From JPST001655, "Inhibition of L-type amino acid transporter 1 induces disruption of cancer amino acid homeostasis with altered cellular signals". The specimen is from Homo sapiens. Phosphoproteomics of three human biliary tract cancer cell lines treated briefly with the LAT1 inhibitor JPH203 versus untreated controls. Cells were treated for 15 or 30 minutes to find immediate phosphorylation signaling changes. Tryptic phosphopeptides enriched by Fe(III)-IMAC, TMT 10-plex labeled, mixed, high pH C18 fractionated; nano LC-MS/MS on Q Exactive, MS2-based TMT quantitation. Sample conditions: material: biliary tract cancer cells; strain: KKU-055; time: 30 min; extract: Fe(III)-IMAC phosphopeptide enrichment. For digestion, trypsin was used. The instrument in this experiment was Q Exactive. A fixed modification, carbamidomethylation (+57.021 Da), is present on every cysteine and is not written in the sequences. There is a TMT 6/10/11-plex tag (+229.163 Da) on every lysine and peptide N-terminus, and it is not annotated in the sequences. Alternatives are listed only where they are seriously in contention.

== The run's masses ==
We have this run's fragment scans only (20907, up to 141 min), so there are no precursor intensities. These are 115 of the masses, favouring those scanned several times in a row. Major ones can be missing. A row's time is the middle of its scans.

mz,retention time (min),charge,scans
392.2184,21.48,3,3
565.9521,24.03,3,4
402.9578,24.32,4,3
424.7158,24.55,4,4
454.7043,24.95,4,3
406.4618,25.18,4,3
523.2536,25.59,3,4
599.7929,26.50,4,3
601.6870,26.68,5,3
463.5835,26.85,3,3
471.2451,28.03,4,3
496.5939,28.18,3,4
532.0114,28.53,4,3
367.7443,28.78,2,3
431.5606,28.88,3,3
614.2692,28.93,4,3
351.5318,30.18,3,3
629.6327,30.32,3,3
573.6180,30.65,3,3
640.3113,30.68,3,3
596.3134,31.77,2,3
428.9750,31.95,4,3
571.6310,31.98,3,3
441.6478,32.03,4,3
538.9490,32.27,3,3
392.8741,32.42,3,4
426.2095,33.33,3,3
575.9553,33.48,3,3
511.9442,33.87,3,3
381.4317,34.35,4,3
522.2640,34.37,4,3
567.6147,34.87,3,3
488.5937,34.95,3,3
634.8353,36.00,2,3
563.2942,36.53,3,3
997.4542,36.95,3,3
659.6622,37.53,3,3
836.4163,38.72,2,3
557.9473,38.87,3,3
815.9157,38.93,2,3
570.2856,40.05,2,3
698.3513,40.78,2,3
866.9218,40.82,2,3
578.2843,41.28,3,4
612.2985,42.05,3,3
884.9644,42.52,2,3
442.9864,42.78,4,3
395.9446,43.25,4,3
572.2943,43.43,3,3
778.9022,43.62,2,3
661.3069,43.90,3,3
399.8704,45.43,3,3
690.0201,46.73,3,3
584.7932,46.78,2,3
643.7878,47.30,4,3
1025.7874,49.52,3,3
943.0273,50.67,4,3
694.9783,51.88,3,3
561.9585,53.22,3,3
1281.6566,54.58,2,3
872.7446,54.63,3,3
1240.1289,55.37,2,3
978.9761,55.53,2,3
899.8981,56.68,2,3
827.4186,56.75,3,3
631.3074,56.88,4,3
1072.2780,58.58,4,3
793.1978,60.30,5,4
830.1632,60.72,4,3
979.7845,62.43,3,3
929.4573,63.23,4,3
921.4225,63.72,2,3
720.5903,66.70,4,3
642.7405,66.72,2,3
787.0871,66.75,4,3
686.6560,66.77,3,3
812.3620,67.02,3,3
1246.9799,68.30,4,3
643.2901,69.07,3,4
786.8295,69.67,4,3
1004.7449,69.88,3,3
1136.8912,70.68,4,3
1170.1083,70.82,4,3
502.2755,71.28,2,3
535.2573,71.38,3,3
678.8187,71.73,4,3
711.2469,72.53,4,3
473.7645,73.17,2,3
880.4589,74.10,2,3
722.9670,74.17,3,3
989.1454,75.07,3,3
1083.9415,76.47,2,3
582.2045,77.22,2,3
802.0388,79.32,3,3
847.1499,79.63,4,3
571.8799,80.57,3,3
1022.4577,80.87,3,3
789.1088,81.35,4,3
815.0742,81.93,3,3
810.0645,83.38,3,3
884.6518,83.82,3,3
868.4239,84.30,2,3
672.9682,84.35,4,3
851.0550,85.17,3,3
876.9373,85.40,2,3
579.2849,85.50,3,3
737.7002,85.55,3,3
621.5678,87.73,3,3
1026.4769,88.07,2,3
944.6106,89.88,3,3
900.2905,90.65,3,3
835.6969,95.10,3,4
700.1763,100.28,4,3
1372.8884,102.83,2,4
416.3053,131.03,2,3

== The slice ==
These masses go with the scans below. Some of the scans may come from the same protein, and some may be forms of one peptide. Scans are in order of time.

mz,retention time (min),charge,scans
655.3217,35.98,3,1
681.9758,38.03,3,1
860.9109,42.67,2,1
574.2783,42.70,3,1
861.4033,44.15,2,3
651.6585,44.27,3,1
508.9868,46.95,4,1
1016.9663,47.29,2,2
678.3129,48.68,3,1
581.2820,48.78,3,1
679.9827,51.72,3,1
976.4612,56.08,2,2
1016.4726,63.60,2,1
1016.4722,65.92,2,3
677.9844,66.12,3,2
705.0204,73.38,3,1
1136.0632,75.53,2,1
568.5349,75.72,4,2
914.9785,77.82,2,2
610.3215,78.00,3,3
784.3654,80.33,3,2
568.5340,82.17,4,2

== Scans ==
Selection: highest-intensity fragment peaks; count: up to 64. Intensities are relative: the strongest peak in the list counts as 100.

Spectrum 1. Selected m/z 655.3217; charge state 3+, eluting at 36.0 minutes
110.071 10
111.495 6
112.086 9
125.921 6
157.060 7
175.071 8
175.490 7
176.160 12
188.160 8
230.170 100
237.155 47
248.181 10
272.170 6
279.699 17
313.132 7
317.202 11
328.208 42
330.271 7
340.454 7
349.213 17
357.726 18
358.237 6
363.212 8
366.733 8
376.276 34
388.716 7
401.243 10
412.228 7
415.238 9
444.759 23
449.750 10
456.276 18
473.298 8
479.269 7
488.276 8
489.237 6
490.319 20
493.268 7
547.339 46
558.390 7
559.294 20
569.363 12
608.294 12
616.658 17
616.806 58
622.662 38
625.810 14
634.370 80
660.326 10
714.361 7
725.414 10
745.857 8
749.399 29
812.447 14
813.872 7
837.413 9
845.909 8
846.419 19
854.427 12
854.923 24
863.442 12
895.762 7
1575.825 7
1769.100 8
Top hit: SRLS[Phospho]SSSSNDSGNK
Est. probability: 90%
Other possibilities: none close
From: Neuroblast differentiation-associated protein AHNAK (AHNAK, Q09666)
Ion assignments:
y1: 376.276
y2: 490.319
y3: 547.339
y4: 634.370
y5: 749.399
y6: 863.442
b1: 317.202
b2: 473.298
b2 2+: 237.155
y6-NH3: 846.419
b2-NH3: 456.276
b3-NH3: 569.363
b4-H3PO4 2+: 328.208
b6-H3PO4 2+: 415.238
b9-H3PO4 2+: 559.294
b10-H3PO4 2+: 616.806
b11-H3PO4 2+: 660.326
b13-H3PO4 2+: 745.857
a3: 558.390
prec-H3PO4 3+: 622.662
int SS-H2O: 157.060
int SS: 175.071
immonium R-NH3: 112.086
cleaved tag: 230.170

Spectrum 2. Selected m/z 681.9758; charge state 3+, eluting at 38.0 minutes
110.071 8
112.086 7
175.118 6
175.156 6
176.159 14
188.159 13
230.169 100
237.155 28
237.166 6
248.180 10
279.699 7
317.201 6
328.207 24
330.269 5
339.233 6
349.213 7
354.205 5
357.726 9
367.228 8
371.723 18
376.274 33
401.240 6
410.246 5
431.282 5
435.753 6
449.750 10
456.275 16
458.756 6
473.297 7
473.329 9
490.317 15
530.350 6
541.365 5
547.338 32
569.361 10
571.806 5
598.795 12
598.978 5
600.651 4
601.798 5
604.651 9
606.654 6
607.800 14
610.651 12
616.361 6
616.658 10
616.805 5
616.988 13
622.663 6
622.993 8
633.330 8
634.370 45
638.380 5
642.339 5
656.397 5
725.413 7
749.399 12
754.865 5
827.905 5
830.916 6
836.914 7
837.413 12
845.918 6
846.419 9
Relative to scan 1, this peptide measures about 79.96 Da heavier. The peaks in common include scan 1's b1, b2, b2 2+, y1, y2, y3, y4 and y5.
Top hit: SRLS[Phospho]SSSS[Phospho]NDSGNK
Est. probability: 55%
Other possibilities: SRLS[Phospho]SS[Phospho]SSNDSGNK (15%); SRLS[Phospho]SSS[Phospho]SNDSGNK (15%)
From: Neuroblast differentiation-associated protein AHNAK (AHNAK, Q09666)
Ion assignments for the first candidate:
y1: 376.274
y2: 490.317
y3: 547.338
y4: 634.370
y5: 749.399
b1: 317.201
b2: 473.297
b2 2+: 237.155
y4-H2O: 616.361
y6-NH3: 846.419
b2-NH3: 456.275
b3-NH3: 569.361
b4-H3PO4 2+: 328.207
b5-H3PO4 2+: 371.723
b7-H3PO4 2+: 458.756
immonium R-NH3: 112.086
cleaved tag: 230.169

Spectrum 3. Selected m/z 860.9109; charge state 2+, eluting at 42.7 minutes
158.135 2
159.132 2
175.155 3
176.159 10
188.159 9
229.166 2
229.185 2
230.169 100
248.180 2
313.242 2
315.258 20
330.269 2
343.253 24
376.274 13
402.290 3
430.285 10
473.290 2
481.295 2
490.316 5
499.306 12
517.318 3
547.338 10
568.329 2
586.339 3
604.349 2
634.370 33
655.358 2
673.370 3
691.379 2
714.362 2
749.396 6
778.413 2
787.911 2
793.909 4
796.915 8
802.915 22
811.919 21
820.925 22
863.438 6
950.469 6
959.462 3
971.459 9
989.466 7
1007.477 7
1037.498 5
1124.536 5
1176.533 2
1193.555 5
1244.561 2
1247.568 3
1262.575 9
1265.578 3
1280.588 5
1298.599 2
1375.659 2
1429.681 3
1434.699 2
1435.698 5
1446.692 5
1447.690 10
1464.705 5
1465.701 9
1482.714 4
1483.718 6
Top hit: LSS[Phospho]SSSNDSGNK
Est. probability: 30%
Other possibilities: LSSSS[Phospho]SNDSGNK (30%); LSSS[Phospho]SSNDSGNK (20%); LSSSSS[Phospho]NDSGNK (15%)
From: Neuroblast differentiation-associated protein AHNAK (AHNAK, Q09666)
Ion assignments for the first candidate:
y1: 376.274
y2: 490.316
y3: 547.338
y4: 634.370
y5: 749.396
y6: 863.438
y7: 950.469
y8: 1037.498
y9: 1124.536
b1: 343.253
b2: 430.285
y2-NH3: 473.290
y10-H3PO4: 1193.555
y11-H3PO4: 1280.588
b3-H3PO4: 499.306
b4-H3PO4: 586.339
b5-H3PO4: 673.370
b8-H3PO4: 989.466
b11-H3PO4: 1247.568
a1: 315.258
a2: 402.290
prec-H3PO4 2+: 811.919
cleaved tag: 230.169

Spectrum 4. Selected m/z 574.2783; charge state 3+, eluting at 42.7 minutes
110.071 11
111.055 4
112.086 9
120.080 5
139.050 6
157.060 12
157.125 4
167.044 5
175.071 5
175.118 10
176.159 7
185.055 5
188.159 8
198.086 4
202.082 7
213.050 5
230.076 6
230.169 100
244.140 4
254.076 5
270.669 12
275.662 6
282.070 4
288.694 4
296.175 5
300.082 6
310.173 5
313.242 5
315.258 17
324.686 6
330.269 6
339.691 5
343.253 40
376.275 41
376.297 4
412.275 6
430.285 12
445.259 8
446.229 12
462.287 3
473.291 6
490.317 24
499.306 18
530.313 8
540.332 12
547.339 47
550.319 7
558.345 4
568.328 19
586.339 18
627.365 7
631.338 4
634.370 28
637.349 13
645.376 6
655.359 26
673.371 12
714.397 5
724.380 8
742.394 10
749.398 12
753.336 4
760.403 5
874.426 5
Against scan 1, the neutral mass is about 243.13 Da lighter. Shared peaks include scan 1's y1, y2, y3, y4 and y5.
Top hit: LSS[Phospho]SSSNDSGNK
Est. probability: 65%
Other possibilities: LSSS[Phospho]SSNDSGNK (20%); LSSSS[Phospho]SNDSGNK (5%)
From: Neuroblast differentiation-associated protein AHNAK (AHNAK, Q09666)
Ion assignments for the first candidate:
y1: 376.275
y2: 490.317
y3: 547.339
y4: 634.370
y5: 749.398
b1: 343.253
b2: 430.285
y2-NH3: 473.291
y3-NH3: 530.313
b2-H2O: 412.275
b3-H3PO4: 499.306
b4-H3PO4: 586.339
b5-H3PO4: 673.371
b5-H2O: 753.336
b6-H3PO4: 760.403
a1: 315.258
int SS-H2O: 157.060
int SS: 175.071
int SN: 202.082
int ND: 230.076
cleaved tag: 230.169

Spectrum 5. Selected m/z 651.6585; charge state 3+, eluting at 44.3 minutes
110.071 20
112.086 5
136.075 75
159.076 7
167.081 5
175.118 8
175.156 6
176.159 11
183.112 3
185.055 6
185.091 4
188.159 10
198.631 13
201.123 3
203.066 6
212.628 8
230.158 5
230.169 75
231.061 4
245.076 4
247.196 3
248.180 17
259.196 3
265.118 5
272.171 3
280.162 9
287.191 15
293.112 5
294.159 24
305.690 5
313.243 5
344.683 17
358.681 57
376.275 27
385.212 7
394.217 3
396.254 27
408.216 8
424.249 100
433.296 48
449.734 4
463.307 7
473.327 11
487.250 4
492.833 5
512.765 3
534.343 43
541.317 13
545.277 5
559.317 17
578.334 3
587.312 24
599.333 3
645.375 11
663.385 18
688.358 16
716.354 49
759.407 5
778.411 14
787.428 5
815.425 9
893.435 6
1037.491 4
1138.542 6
Top hit: GHYEVTGSDDETGK
Est. probability: 99%
Other possibilities: none close
From: Neuroblast differentiation-associated protein AHNAK (AHNAK, Q09666)
Ion assignments:
y1: 376.275
y2: 433.296
y3: 534.343
y4: 663.385
y5: 778.411
y6: 893.435
y8: 1037.491
y9: 1138.542
b1: 287.191
b2: 424.249
b2 2+: 212.628
b3: 587.312
b3 2+: 294.159
b4: 716.354
b4 2+: 358.681
b5: 815.425
b5 2+: 408.216
b7 2+: 487.250
y4-H2O: 645.375
b6-H2O 2+: 449.734
a1: 259.196
a2: 396.254
a3: 559.317
a4: 688.358
a5: 787.428
int TG: 159.076
int VT-H2O: 183.112
int SD-H2O: 185.055
int VT: 201.123
int SD: 203.066
int DD: 231.061
int DE: 245.076
int YE-CO: 265.118
int YE: 293.112
immonium H: 110.071
immonium Y: 136.075
cleaved tag: 230.169

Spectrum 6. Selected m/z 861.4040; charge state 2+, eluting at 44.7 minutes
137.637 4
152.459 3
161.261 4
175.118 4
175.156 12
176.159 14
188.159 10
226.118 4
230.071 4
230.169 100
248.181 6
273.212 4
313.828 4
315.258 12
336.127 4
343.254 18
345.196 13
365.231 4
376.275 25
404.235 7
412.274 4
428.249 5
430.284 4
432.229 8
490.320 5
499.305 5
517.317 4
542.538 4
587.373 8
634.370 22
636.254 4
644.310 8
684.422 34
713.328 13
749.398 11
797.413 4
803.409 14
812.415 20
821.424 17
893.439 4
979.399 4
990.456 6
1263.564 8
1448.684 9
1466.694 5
Against scan 1, the neutral mass is about 242.15 Da lighter. The peaks in common include scan 1's y1, y2, y4 and y5.
Top hit: LSSS[Phospho]SSN[Deamidated]DSGNK
Est. probability: 85%
Other possibilities: none close
From: Neuroblast differentiation-associated protein AHNAK (AHNAK, Q09666)
Ion assignments:
y1: 376.275
y2: 490.320
y4: 634.370
y5: 749.398
b1: 343.254
b2: 430.284
b3: 517.317
b2-H2O: 412.274
b3-H2O: 499.305
b8-H3PO4: 990.456
a1: 315.258
prec-H3PO4 2+: 812.415
cleaved tag: 230.169

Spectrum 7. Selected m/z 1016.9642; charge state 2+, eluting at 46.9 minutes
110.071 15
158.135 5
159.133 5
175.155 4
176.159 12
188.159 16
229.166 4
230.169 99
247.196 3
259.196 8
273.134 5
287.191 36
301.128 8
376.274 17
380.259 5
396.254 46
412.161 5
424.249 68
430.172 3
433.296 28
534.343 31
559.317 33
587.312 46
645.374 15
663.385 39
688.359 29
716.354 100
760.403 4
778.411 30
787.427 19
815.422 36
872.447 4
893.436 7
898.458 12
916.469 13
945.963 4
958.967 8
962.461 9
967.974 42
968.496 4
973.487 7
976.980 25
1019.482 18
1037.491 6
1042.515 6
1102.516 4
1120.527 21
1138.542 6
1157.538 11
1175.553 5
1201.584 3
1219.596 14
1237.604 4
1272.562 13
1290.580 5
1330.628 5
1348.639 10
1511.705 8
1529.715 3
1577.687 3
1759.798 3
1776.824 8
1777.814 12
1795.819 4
Compared with scan 5, the neutral mass is about 79.96 Da heavier. The peaks in common include scan 5's b4, b5, y1, y2, y3, y4, y5 and y6.
Top hit: GHYEVTGS[Phospho]DDETGK
Est. probability: 99%
Other possibilities: none close
From: Neuroblast differentiation-associated protein AHNAK (AHNAK, Q09666)
Ion assignments:
y1: 376.274
y2: 433.296
y3: 534.343
y4: 663.385
y5: 778.411
y6: 893.436
b1: 287.191
b2: 424.249
b3: 587.312
b4: 716.354
b5: 815.422
b6: 916.469
b7: 973.487
y4-H2O: 645.374
y5-H2O: 760.403
y7-H3PO4: 962.461
y8-H3PO4: 1019.482
y9-H3PO4: 1120.527
y10-H3PO4: 1219.596
y11-H3PO4: 1348.639
y12-H3PO4: 1511.705
b6-H2O: 898.458
b8-H3PO4: 1042.515
b9-H3PO4: 1157.538
b10-H3PO4: 1272.562
a1: 259.196
a2: 396.254
a3: 559.317
a4: 688.359
a5: 787.427
prec-H3PO4 2+: 967.974
int HY-CO: 273.134
int HY: 301.128
int HYE-H2O: 412.161
int HYE: 430.172
immonium H: 110.071
cleaved tag: 230.169

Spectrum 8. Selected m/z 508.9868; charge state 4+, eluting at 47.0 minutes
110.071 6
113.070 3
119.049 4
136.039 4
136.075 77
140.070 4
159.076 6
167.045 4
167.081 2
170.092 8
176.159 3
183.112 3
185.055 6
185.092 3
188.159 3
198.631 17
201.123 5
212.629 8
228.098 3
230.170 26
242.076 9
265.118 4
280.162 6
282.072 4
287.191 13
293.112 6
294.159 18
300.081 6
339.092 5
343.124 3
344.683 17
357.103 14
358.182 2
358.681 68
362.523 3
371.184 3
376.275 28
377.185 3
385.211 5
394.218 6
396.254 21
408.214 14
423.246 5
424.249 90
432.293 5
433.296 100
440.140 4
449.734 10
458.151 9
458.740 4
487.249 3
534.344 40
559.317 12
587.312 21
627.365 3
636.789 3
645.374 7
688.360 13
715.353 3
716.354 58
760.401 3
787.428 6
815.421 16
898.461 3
Same neutral mass as scan 7, at another charge and at about the same time. The peaks in common include that scan's b1, b2, b3, b4, b5, y1, y2 and y3.
Top hit: GHYEVTGS[Phospho]DDETGK
Est. probability: 80%
Other possibilities: GHYEVT[Phospho]GSDDETGK (20%)
From: Neuroblast differentiation-associated protein AHNAK (AHNAK, Q09666)
Ion assignments for the first candidate:
y1: 376.275
y2: 433.296
y3: 534.344
b1: 287.191
b2: 424.249
b2 2+: 212.629
b3: 587.312
b3 2+: 294.159
b4: 716.354
b4 2+: 358.681
b5: 815.421
b5 2+: 408.214
b6 2+: 458.740
b7 2+: 487.249
y4-H2O: 645.374
y5-H2O: 760.401
b6-H2O: 898.461
b6-H2O 2+: 449.734
b10-H3PO4 2+: 636.789
a2: 396.254
a3: 559.317
a4: 688.360
a5: 787.428
int TG: 159.076
int VT-H2O: 183.112
int VT: 201.123
int YE-CO: 265.118
int YE: 293.112
immonium H: 110.071
immonium Y: 136.075
cleaved tag: 230.170

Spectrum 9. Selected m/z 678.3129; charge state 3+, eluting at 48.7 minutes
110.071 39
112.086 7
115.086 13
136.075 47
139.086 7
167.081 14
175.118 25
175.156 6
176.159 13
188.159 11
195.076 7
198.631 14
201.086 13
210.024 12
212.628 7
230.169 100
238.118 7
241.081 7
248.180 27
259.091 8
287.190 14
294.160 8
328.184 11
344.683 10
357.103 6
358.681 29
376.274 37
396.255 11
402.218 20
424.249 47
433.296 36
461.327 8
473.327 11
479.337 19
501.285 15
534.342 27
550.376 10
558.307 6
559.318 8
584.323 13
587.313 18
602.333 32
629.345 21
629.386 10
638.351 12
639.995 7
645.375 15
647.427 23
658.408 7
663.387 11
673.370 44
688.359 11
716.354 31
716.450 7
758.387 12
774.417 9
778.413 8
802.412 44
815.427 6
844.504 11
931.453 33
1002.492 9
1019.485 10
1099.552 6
The same neutral mass as scan 7, in a different charge state, but 2 min later. The peaks in common include that scan's b3, b4, b5, y1, y2, y3, y4 and y5.
Top hit: GHYEVTGS[Phospho]DDETGK
Est. probability: 60%
Other possibilities: GHYEVT[Phospho]GSDDETGK (40%)
From: Neuroblast differentiation-associated protein AHNAK (AHNAK, Q09666)
Ion assignments for the first candidate:
y1: 376.274
y2: 433.296
y3: 534.342
y4: 663.387
y5: 778.413
b1: 287.190
b2: 424.249
b2 2+: 212.628
b3: 587.313
b3 2+: 294.160
b4: 716.354
b4 2+: 358.681
b5: 815.427
y4-H2O: 645.375
y8-H3PO4: 1019.485
a2: 396.255
a3: 559.318
a4: 688.359
immonium H: 110.071
immonium Y: 136.075
cleaved tag: 230.169

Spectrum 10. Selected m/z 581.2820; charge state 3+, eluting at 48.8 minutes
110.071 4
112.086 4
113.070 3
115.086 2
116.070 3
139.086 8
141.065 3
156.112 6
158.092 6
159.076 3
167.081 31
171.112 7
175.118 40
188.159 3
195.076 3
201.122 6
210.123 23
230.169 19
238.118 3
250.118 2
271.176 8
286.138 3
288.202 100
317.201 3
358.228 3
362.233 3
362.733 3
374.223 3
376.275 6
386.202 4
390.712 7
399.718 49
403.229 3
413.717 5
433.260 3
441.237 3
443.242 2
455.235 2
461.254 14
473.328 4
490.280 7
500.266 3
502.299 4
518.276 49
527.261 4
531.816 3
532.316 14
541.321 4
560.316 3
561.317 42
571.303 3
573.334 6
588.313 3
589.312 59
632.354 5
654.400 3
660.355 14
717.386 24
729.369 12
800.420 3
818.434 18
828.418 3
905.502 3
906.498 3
Top hit: SGSGAAS[Phospho]PTGSAVDIR
Est. probability: 99%
Other possibilities: none close
From: Neuroblast differentiation-associated protein AHNAK (AHNAK, Q09666)
Ion assignments:
y1: 175.118
y2: 288.202
y3: 403.229
y4: 502.299
y5: 573.334
y7: 717.386
y8: 818.434
b1: 317.201
b2: 374.223
b3: 461.254
b4: 518.276
b5: 589.312
b6: 660.355
y1-NH3: 158.092
y2-NH3: 271.176
y3-NH3: 386.202
y8-H2O: 800.420
b3-H2O: 443.242
b4-H2O: 500.266
b5-H2O: 571.303
b7-H3PO4: 729.369
a3: 433.260
a4: 490.280
a5: 561.317
a6: 632.354
int TG-H2O: 141.065
int TG: 159.076
int AV: 171.112
int AVD: 286.138
immonium R-NH3: 112.086
cleaved tag: 230.169

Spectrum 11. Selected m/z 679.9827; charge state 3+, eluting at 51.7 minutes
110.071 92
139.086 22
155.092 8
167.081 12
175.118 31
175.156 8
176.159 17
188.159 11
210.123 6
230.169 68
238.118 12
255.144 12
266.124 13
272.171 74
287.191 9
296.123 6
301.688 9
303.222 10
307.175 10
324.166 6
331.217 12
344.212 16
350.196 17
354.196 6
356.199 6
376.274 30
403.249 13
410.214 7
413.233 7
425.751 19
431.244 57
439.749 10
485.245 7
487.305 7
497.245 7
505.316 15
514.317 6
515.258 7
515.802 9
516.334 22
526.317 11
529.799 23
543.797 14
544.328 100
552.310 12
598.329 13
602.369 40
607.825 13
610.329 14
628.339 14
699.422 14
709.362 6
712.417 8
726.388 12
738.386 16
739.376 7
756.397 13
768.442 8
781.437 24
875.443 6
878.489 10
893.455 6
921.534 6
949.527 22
Top hit: NSLPAS[Phospho]PAHQLSSS[Phospho]PR
Est. probability: 80%
Other possibilities: NSLPAS[Phospho]PAHQLS[Phospho]SSPR (10%); NSLPAS[Phospho]PAHQLSS[Phospho]SPR (5%)
From: Histone-lysine N-methyltransferase, H3 lysine-79 specific (DOT1L, Q8TEK3)
Ion assignments for the first candidate:
y1: 175.118
y2: 272.171
b1: 344.212
b2: 431.244
b3: 544.328
b5: 712.417
y2-NH3: 255.144
y5-H3PO4: 515.258
y6-H3PO4: 628.339
y7-H3PO4: 756.397
y8-H3PO4: 893.455
b2-H2O: 413.233
b3-H2O: 526.317
b6-H3PO4: 781.437
b7-H3PO4: 878.489
b8-H3PO4: 949.527
b9-H3PO4 2+: 543.797
b10-H3PO4 2+: 607.825
a2: 403.249
a3: 516.334
int HQ: 266.124
immonium H: 110.071
cleaved tag: 230.169

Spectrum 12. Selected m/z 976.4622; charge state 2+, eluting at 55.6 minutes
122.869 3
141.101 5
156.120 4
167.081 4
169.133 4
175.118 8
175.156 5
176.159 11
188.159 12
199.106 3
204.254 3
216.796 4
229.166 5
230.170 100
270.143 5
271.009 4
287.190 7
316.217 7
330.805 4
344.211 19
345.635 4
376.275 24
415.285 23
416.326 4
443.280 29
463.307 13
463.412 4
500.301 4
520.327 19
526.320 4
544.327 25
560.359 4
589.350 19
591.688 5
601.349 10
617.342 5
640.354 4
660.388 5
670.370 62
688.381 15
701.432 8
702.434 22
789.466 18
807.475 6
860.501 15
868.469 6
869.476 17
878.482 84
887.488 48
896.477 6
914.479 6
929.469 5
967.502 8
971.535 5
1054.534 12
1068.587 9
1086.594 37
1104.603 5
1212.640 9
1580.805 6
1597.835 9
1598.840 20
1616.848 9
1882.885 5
Top hit: GGVTGS[Phospho]PEASIS[Phospho]GSK
Est. probability: 99%
Other possibilities: none close
From: Neuroblast differentiation-associated protein AHNAK (AHNAK, Q09666)
Ion assignments:
y1: 376.275
y2: 463.307
y3: 520.327
b1: 287.190
b2: 344.211
b3: 443.280
b4: 544.327
b5: 601.349
y4-H3PO4: 589.350
y5-H3PO4: 702.434
y6-H3PO4: 789.466
y7-H3PO4: 860.501
y9-H3PO4: 1086.594
b4-H2O: 526.320
b6-H3PO4: 670.370
b9-H3PO4: 967.502
b10-H3PO4: 1054.534
a2: 316.217
a3: 415.285
cleaved tag: 230.170

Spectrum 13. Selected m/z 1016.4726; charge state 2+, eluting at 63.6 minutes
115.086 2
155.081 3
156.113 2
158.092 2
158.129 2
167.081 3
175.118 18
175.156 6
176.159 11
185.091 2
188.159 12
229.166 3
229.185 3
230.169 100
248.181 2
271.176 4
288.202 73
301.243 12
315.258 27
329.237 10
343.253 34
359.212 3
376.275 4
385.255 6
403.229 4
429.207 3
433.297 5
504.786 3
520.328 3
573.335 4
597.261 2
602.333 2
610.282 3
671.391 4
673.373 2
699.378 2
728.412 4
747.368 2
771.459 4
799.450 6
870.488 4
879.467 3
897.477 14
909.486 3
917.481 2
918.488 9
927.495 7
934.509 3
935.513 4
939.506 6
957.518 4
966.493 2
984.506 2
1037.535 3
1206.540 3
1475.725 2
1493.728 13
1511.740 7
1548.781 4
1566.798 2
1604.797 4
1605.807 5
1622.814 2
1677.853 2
Relative to scan 10, this peptide measures about 290.11 Da heavier. The peaks in common include scan 10's y1, y2, y3 and y5.
Top hit: LPSGSGAAS[Phospho]PTGS[Phospho]AVDIR
Est. probability: 80%
Other possibilities: LPSGSGAAS[Phospho]PT[Phospho]GSAVDIR (15%)
From: Neuroblast differentiation-associated protein AHNAK (AHNAK, Q09666)
Ion assignments for the first candidate:
y1: 175.118
y2: 288.202
y3: 403.229
y5: 573.335
b1: 343.253
b5: 671.391
b6: 728.412
b7: 799.450
b8: 870.488
y1-NH3: 158.092
y2-NH3: 271.176
y7-H3PO4: 699.378
y9-H3PO4: 897.477
y12-H3PO4: 1206.540
b9-H3PO4: 939.506
a1: 315.258
a7: 771.459
int PS-H2O: 167.081
int PS: 185.091
cleaved tag: 230.169

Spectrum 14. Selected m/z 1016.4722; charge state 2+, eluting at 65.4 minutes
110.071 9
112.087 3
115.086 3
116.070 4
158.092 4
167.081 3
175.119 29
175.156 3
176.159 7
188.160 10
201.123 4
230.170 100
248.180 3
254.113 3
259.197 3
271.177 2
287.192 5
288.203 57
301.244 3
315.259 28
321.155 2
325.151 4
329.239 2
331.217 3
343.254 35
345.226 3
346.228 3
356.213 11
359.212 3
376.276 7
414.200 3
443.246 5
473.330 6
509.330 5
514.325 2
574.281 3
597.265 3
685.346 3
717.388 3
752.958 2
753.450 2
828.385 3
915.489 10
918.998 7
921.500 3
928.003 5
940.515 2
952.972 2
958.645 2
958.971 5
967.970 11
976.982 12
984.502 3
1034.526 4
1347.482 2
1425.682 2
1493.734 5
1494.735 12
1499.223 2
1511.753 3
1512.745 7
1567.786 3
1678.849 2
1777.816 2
Relative to scan 10, this peptide measures about 290.11 Da heavier. Shared peaks include that scan's y1, y2 and y7.
Top hit: LPS[Phospho]GSGAAS[Phospho]PTGSAVDIR
Est. probability: 70%
Other possibilities: LPSGS[Phospho]GAAS[Phospho]PTGSAVDIR (15%)
From: Neuroblast differentiation-associated protein AHNAK (AHNAK, Q09666)
Ion assignments for the first candidate:
y1: 175.119
y2: 288.203
y7: 717.388
y9: 915.489
b1: 343.254
y1-NH3: 158.092
y2-NH3: 271.177
y10-H3PO4: 984.502
b3-H3PO4: 509.330
a1: 315.259
int PTGSA: 414.200
immonium R-NH3: 112.087
cleaved tag: 230.170

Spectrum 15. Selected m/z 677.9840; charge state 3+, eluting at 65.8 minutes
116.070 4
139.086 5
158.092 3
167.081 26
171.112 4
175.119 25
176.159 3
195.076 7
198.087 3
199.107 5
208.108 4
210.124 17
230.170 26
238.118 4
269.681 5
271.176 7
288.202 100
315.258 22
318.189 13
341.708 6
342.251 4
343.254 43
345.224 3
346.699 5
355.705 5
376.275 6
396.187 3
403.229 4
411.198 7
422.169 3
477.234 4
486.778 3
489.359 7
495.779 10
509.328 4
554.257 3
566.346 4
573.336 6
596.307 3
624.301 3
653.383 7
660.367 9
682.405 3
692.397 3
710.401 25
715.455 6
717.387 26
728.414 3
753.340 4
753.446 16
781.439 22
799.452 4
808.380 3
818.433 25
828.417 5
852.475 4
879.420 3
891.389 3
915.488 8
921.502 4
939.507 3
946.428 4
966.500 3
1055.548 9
Relative to scan 10, this peptide measures about 290.11 Da heavier. Recurring here: scan 10's y1, y2, y3, y5, y7 and y8. Moved by the same mass: that scan's b4 to 808.380 (b6 here), b5 to 879.420 (b7 here).
Top hit: LPS[Phospho]GSGAAS[Phospho]PTGSAVDIR
Est. probability: 80%
Other possibilities: LPSGS[Phospho]GAAS[Phospho]PTGSAVDIR (20%)
From: Neuroblast differentiation-associated protein AHNAK (AHNAK, Q09666)
Ion assignments for the first candidate:
y1: 175.119
y2: 288.202
y3: 403.229
y5: 573.336
y6: 660.367
y7: 717.387
y8: 818.433
y9: 915.488
b1: 343.254
b6: 808.380
b7: 879.420
y1-NH3: 158.092
y2-NH3: 271.176
y11-H3PO4: 1055.548
b3-H3PO4: 509.328
b4-H3PO4: 566.346
b5-H3PO4: 653.383
b6-H3PO4: 710.401
b7-H3PO4: 781.439
b8-H3PO4: 852.475
a1: 315.258
int AV: 171.112
int PT: 199.107
cleaved tag: 230.170

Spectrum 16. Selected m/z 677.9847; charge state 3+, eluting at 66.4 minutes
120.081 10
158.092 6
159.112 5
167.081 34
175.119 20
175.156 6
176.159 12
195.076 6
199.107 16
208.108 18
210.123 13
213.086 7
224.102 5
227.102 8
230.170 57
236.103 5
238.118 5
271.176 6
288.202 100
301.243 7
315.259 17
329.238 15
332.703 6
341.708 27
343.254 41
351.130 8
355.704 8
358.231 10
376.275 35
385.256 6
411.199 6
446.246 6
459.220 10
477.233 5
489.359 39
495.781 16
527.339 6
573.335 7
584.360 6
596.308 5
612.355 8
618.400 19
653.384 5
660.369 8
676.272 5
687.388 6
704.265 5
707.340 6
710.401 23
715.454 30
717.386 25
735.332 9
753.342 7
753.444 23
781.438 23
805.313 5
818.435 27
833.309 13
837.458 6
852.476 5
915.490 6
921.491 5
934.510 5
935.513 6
Relative to scan 10, this peptide measures about 290.11 Da heavier. The peaks in common include scan 10's y1, y2, y5, y7 and y8.
Top hit: LPSGS[Phospho]GAAS[Phospho]PTGSAVDIR
Est. probability: 99%
Other possibilities: none close
From: Neuroblast differentiation-associated protein AHNAK (AHNAK, Q09666)
Ion assignments:
y1: 175.119
y2: 288.202
y5: 573.335
y6: 660.369
y7: 717.386
y8: 818.435
y9: 915.490
b1: 343.254
b3: 527.339
b4: 584.360
y1-NH3: 158.092
y2-NH3: 271.176
b5-H3PO4: 653.384
b6-H3PO4: 710.401
b7-H3PO4: 781.438
b8-H3PO4: 852.476
a1: 315.259
cleaved tag: 230.170

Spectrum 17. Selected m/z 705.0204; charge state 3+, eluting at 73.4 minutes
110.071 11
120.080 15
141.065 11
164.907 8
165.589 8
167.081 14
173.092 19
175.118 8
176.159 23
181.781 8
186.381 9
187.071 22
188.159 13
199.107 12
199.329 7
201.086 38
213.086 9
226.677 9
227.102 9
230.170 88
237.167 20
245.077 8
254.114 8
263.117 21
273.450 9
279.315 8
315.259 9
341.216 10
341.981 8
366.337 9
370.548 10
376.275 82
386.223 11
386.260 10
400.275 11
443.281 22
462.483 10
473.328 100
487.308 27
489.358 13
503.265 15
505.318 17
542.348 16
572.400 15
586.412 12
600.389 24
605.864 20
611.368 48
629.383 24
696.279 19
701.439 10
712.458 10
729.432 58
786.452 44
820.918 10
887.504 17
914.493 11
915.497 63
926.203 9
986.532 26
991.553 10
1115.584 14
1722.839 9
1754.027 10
Top hit: LGSLEGEAEAEASS[Phospho]PK
Est. probability: 95%
Other possibilities: none close
From: Neuroblast differentiation-associated protein AHNAK (AHNAK, Q09666)
Ion assignments:
y1: 376.275
y2: 473.328
y2 2+: 237.167
b2: 400.275
b3: 487.308
b4: 600.389
b5: 729.432
b6: 786.452
b7: 915.497
b8: 986.532
b9: 1115.584
y3-H3PO4: 542.348
y4-H3PO4: 629.383
a1: 315.259
a4: 572.400
a5: 701.439
a7: 887.504
int EA-CO: 173.092
int EG: 187.071
int EA: 201.086
cleaved tag: 230.170

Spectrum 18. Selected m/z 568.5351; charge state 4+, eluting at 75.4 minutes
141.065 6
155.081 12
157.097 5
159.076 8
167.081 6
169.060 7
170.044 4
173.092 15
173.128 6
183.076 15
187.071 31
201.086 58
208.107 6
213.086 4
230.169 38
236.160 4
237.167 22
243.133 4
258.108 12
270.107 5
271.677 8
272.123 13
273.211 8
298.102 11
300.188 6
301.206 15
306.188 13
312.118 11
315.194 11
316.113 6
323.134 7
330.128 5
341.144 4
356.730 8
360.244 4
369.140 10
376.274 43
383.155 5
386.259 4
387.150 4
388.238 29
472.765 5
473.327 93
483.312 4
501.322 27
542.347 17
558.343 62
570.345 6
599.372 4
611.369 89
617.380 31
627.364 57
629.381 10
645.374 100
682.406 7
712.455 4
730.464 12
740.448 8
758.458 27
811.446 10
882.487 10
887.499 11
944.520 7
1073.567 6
Against scan 17, the neutral mass is about 158.07 Da heavier. Shared peaks include that scan's y1, y2 and y2 2+. Moved by the same mass: that scan's b2 to 558.343 (b4 here), b3 to 645.374 (b5 here), b4 to 758.458 (b6 here), b5 to 887.499 (b7 here), b6 to 944.520 (b8 here).
Top hit: ASLGSLEGEAEAEASS[Phospho]PK
Est. probability: 99%
Other possibilities: none close
From: Neuroblast differentiation-associated protein AHNAK (AHNAK, Q09666)
Ion assignments:
y1: 376.274
y2: 473.327
y2 2+: 237.167
b1: 301.206
b2: 388.238
b3: 501.322
b4: 558.343
b5: 645.374
b6: 758.458
b7: 887.499
b8: 944.520
b9: 1073.567
y3-H3PO4: 542.347
y3-H3PO4 2+: 271.677
y4-H3PO4: 629.381
y4-H3PO4 2+: 315.194
b3-H2O: 483.312
b5-H2O: 627.364
b6-H2O: 740.448
a1: 273.211
a2: 360.244
a5: 617.380
a6: 730.464
int AS-H2O: 141.065
int AS: 159.076
int EG-H2O: 169.060
int EA-CO: 173.092
int EA-H2O: 183.076
int EG: 187.071
int EA: 201.086
int LE: 243.133
int GEA: 258.108
int AEA: 272.123
int EGE-H2O: 298.102
int EAE-H2O: 312.118
int EGE: 316.113
int EAE: 330.128
int EGEA: 387.150
cleaved tag: 230.169

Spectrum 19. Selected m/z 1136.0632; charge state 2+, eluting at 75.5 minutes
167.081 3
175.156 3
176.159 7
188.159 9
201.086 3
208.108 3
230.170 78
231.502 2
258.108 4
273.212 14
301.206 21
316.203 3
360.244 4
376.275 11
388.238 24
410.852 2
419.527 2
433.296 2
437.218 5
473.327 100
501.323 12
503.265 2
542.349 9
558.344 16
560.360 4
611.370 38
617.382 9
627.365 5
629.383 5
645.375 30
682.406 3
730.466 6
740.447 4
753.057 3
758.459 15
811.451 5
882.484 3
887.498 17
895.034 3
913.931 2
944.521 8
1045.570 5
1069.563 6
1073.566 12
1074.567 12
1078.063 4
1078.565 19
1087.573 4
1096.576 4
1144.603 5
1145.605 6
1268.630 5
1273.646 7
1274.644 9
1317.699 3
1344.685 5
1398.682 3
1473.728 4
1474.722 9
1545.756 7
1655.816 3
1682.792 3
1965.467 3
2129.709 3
The same neutral mass as scan 18, at another charge and at about the same time. A modification may sit on another residue here, which would move the fragments between the two sites. Recurring here: scan 18's b4, b5, b6, b7, b8, b9, y1 and y2.
Top hit: ASLGSLEGEAEAEAS[Phospho]SPK
Est. probability: 50%
Other possibilities: ASLGSLEGEAEAEASS[Phospho]PK (45%)
From: Neuroblast differentiation-associated protein AHNAK (AHNAK, Q09666)
Ion assignments for the first candidate:
y1: 376.275
y2: 473.327
y3: 560.360
b1: 301.206
b2: 388.238
b3: 501.323
b4: 558.344
b5: 645.375
b6: 758.459
b7: 887.498
b8: 944.521
b9: 1073.566
b10: 1144.603
b11: 1273.646
b12: 1344.685
b13: 1473.728
y3-H2O: 542.349
y4-H3PO4: 629.383
b5-H2O: 627.365
b6-H2O: 740.447
a1: 273.212
a2: 360.244
a5: 617.382
a6: 730.466
a9: 1045.570
int EA: 201.086
int GEA: 258.108
cleaved tag: 230.170
b9 13C: 1074.567
b10 13C: 1145.605
b11 13C: 1274.644

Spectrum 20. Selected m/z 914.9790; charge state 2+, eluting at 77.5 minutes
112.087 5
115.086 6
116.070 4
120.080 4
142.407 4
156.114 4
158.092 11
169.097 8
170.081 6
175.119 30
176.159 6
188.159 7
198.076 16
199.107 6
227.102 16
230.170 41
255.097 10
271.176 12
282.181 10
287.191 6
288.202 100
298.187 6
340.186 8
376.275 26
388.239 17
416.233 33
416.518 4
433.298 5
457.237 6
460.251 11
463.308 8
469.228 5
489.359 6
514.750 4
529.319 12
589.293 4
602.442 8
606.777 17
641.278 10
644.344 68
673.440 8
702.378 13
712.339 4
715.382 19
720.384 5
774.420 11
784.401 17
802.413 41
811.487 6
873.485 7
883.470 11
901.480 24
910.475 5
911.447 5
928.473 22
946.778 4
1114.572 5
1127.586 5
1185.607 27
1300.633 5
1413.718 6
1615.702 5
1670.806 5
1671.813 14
Top hit: GEIDASVPELEGDLR
Est. probability: 99%
Other possibilities: none close
From: Neuroblast differentiation-associated protein AHNAK (AHNAK, Q09666)
Ion assignments:
y1: 175.119
y2: 288.202
y4: 460.251
y5: 589.293
y6: 702.378
y8: 928.473
y10: 1114.572
y11: 1185.607
y12: 1300.633
y13: 1413.718
b1: 287.191
b2: 416.233
b3: 529.319
b4: 644.344
b5: 715.382
b6: 802.413
b7: 901.480
b9: 1127.586
y1-NH3: 158.092
y2-NH3: 271.176
y8-NH3: 911.447
b6-H2O: 784.401
b7-H2O: 883.470
a2: 388.239
a6: 774.420
a7: 873.485
int PE-CO: 199.107
int PE: 227.102
int PEL: 340.186
int PELE: 469.228
int PELEGD: 641.278
immonium R-NH3: 112.087
cleaved tag: 230.170

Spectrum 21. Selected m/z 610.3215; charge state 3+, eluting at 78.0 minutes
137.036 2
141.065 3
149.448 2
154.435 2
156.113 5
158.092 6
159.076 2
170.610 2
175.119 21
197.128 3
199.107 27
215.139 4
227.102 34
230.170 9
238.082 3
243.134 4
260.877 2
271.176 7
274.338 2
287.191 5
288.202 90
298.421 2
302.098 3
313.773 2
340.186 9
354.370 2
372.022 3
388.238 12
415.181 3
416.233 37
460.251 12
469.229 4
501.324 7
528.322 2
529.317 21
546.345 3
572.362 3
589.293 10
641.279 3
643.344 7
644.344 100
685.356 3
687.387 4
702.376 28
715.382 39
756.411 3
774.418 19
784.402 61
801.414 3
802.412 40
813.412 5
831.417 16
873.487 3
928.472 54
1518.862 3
The same neutral mass as scan 20, at another charge and at about the same time. Shared peaks include scan 20's b5, b6, y1, y2, y4, y5, y6 and y8.
Top hit: GEIDASVPELEGDLR
Est. probability: 99%
Other possibilities: none close
From: Neuroblast differentiation-associated protein AHNAK (AHNAK, Q09666)
Ion assignments:
y1: 175.119
y2: 288.202
y4: 460.251
y5: 589.293
y6: 702.376
y7: 831.417
y8: 928.472
b1: 287.191
b2: 416.233
b3: 529.317
b4: 644.344
b5: 715.382
b6: 802.412
y1-NH3: 158.092
y2-NH3: 271.176
y6-NH3: 685.356
y7-H2O: 813.412
b6-H2O: 784.402
a2: 388.238
a3: 501.324
a5: 687.387
a6: 774.418
int AS-H2O: 141.065
int AS: 159.076
int VP: 197.128
int PE-CO: 199.107
int EI-CO: 215.139
int PE: 227.102
int EI: 243.134
int EGD: 302.098
int PEL: 340.186
int LEGD: 415.181
int PELE: 469.229
int PELEGD: 641.279
cleaved tag: 230.170

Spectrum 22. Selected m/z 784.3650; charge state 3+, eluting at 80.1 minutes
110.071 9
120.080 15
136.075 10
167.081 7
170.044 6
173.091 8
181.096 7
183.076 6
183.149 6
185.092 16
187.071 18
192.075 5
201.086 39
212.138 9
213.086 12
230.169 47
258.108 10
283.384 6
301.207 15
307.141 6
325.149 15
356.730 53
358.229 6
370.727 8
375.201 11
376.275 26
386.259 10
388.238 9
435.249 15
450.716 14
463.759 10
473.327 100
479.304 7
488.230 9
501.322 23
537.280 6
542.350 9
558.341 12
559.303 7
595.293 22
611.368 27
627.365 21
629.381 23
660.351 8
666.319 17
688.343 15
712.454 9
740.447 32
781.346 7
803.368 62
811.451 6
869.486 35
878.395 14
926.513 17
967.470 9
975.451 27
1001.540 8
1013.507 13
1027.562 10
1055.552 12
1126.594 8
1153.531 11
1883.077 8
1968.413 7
Relative to scan 18, this peptide measures about 79.96 Da heavier. The peaks in common include scan 18's b1, b2, b3, b4, y1 and y2. Moved by the same mass: that scan's b7 to 967.470, b9 to 1153.531.
Top hit: ASLGS[Phospho]LEGEAEAEASS[Phospho]PK
Est. probability: 90%
Other possibilities: ASLGS[Phospho]LEGEAEAEAS[Phospho]SPK (10%)
From: Neuroblast differentiation-associated protein AHNAK (AHNAK, Q09666)
Ion assignments for the first candidate:
y1: 376.275
y2: 473.327
b1: 301.207
b2: 388.238
b3: 501.322
b4: 558.341
b7: 967.470
b9: 1153.531
y3-H3PO4: 542.350
y4-H3PO4: 629.381
b5-H3PO4: 627.365
b6-H3PO4: 740.447
b7-H3PO4: 869.486
b8-H3PO4: 926.513
b9-H3PO4: 1055.552
b10-H3PO4: 1126.594
int GEA: 258.108
cleaved tag: 230.169

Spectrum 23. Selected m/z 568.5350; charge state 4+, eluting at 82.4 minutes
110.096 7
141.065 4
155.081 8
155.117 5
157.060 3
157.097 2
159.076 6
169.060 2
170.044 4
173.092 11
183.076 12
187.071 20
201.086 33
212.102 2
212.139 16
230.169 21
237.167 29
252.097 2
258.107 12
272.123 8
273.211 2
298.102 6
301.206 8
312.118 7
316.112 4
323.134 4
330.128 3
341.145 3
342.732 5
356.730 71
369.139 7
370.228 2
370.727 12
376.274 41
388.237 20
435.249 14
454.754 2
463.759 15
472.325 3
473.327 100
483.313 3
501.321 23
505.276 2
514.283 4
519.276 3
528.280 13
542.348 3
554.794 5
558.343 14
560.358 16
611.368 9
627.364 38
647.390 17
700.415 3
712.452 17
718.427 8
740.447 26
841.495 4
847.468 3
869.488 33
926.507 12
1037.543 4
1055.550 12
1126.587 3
Same precursor as scan 18, but 7 min later. A modification may sit on another residue here, which would move the fragments between the two sites. The peaks in common include that scan's b1, b2, b3, b4, y1, y2 and y2 2+.
Top hit: ASLGS[Phospho]LEGEAEAEASSPK
Est. probability: 99%
Other possibilities: none close
From: Neuroblast differentiation-associated protein AHNAK (AHNAK, Q09666)
Ion assignments:
y1: 376.274
y2: 473.327
y2 2+: 237.167
y3: 560.358
y4: 647.390
y5: 718.427
y6: 847.468
b1: 301.206
b2: 388.237
b3: 501.321
b4: 558.343
y3-H2O: 542.348
y5-H2O: 700.415
b2-H2O: 370.228
b3-H2O: 483.313
b5-H3PO4: 627.364
b6-H3PO4: 740.447
b7-H3PO4: 869.488
b8-H3PO4: 926.507
b9-H3PO4: 1055.550
b10-H3PO4: 1126.587
a1: 273.211
int AS-H2O: 141.065
int AS: 159.076
int EG-H2O: 169.060
int EA-CO: 173.092
int EA-H2O: 183.076
int EG: 187.071
int EA: 201.086
int GEA: 258.107
int AEA: 272.123
int EGE-H2O: 298.102
int EAE-H2O: 312.118
int EGE: 316.112
int EAE: 330.128
cleaved tag: 230.169

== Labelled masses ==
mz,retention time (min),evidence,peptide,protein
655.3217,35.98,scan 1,SRLS[Phospho]SSSSNDSGNK,AHNAK
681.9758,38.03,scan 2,SRLS[Phospho]SSSS[Phospho]NDSGNK (site uncertain),AHNAK
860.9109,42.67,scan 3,LSS[Phospho]SSSNDSGNK (site uncertain),AHNAK
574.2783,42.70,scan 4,LSS[Phospho]SSSNDSGNK (site uncertain),AHNAK
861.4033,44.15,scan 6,LSSS[Phospho]SSN[Deamidated]DSGNK,AHNAK
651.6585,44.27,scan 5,GHYEVTGSDDETGK,AHNAK
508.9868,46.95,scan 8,GHYEVTGS[Phospho]DDETGK (site uncertain),AHNAK
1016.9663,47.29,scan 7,GHYEVTGS[Phospho]DDETGK,AHNAK
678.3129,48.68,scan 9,GHYEVTGS[Phospho]DDETGK (site uncertain),AHNAK
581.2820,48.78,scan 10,SGSGAAS[Phospho]PTGSAVDIR,AHNAK
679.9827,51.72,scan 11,NSLPAS[Phospho]PAHQLSSS[Phospho]PR (site uncertain),DOT1L
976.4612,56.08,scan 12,GGVTGS[Phospho]PEASIS[Phospho]GSK,AHNAK
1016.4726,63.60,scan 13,LPSGSGAAS[Phospho]PTGS[Phospho]AVDIR (site uncertain),AHNAK
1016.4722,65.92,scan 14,LPS[Phospho]GSGAAS[Phospho]PTGSAVDIR (site uncertain),AHNAK
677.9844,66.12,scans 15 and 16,LPSGS[Phospho]GAAS[Phospho]PTGSAVDIR,AHNAK
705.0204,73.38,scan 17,LGSLEGEAEAEASS[Phospho]PK,AHNAK
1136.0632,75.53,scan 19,ASLGSLEGEAEAEAS[Phospho]SPK (site uncertain),AHNAK
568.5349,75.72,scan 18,ASLGSLEGEAEAEASS[Phospho]PK,AHNAK
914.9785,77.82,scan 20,GEIDASVPELEGDLR,AHNAK
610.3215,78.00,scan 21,GEIDASVPELEGDLR,AHNAK
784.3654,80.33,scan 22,ASLGS[Phospho]LEGEAEAEASS[Phospho]PK (site uncertain),AHNAK
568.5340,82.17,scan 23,ASLGS[Phospho]LEGEAEAEASSPK,AHNAK

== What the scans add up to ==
- Scans 1, 2, 3, 4, 5, 6, 7, 8, 9, 10, 12, 13, 14, 15, 16, 17, 18, 19, 20, 21, 22 and 23: 9 peptides of Neuroblast differentiation-associated protein AHNAK (AHNAK, Q09666). These scans cover residues 208-225, 1797-1811, 5726-5740, 5748-5765, 5834-5847 and 5860-5873 of its 5890 residues.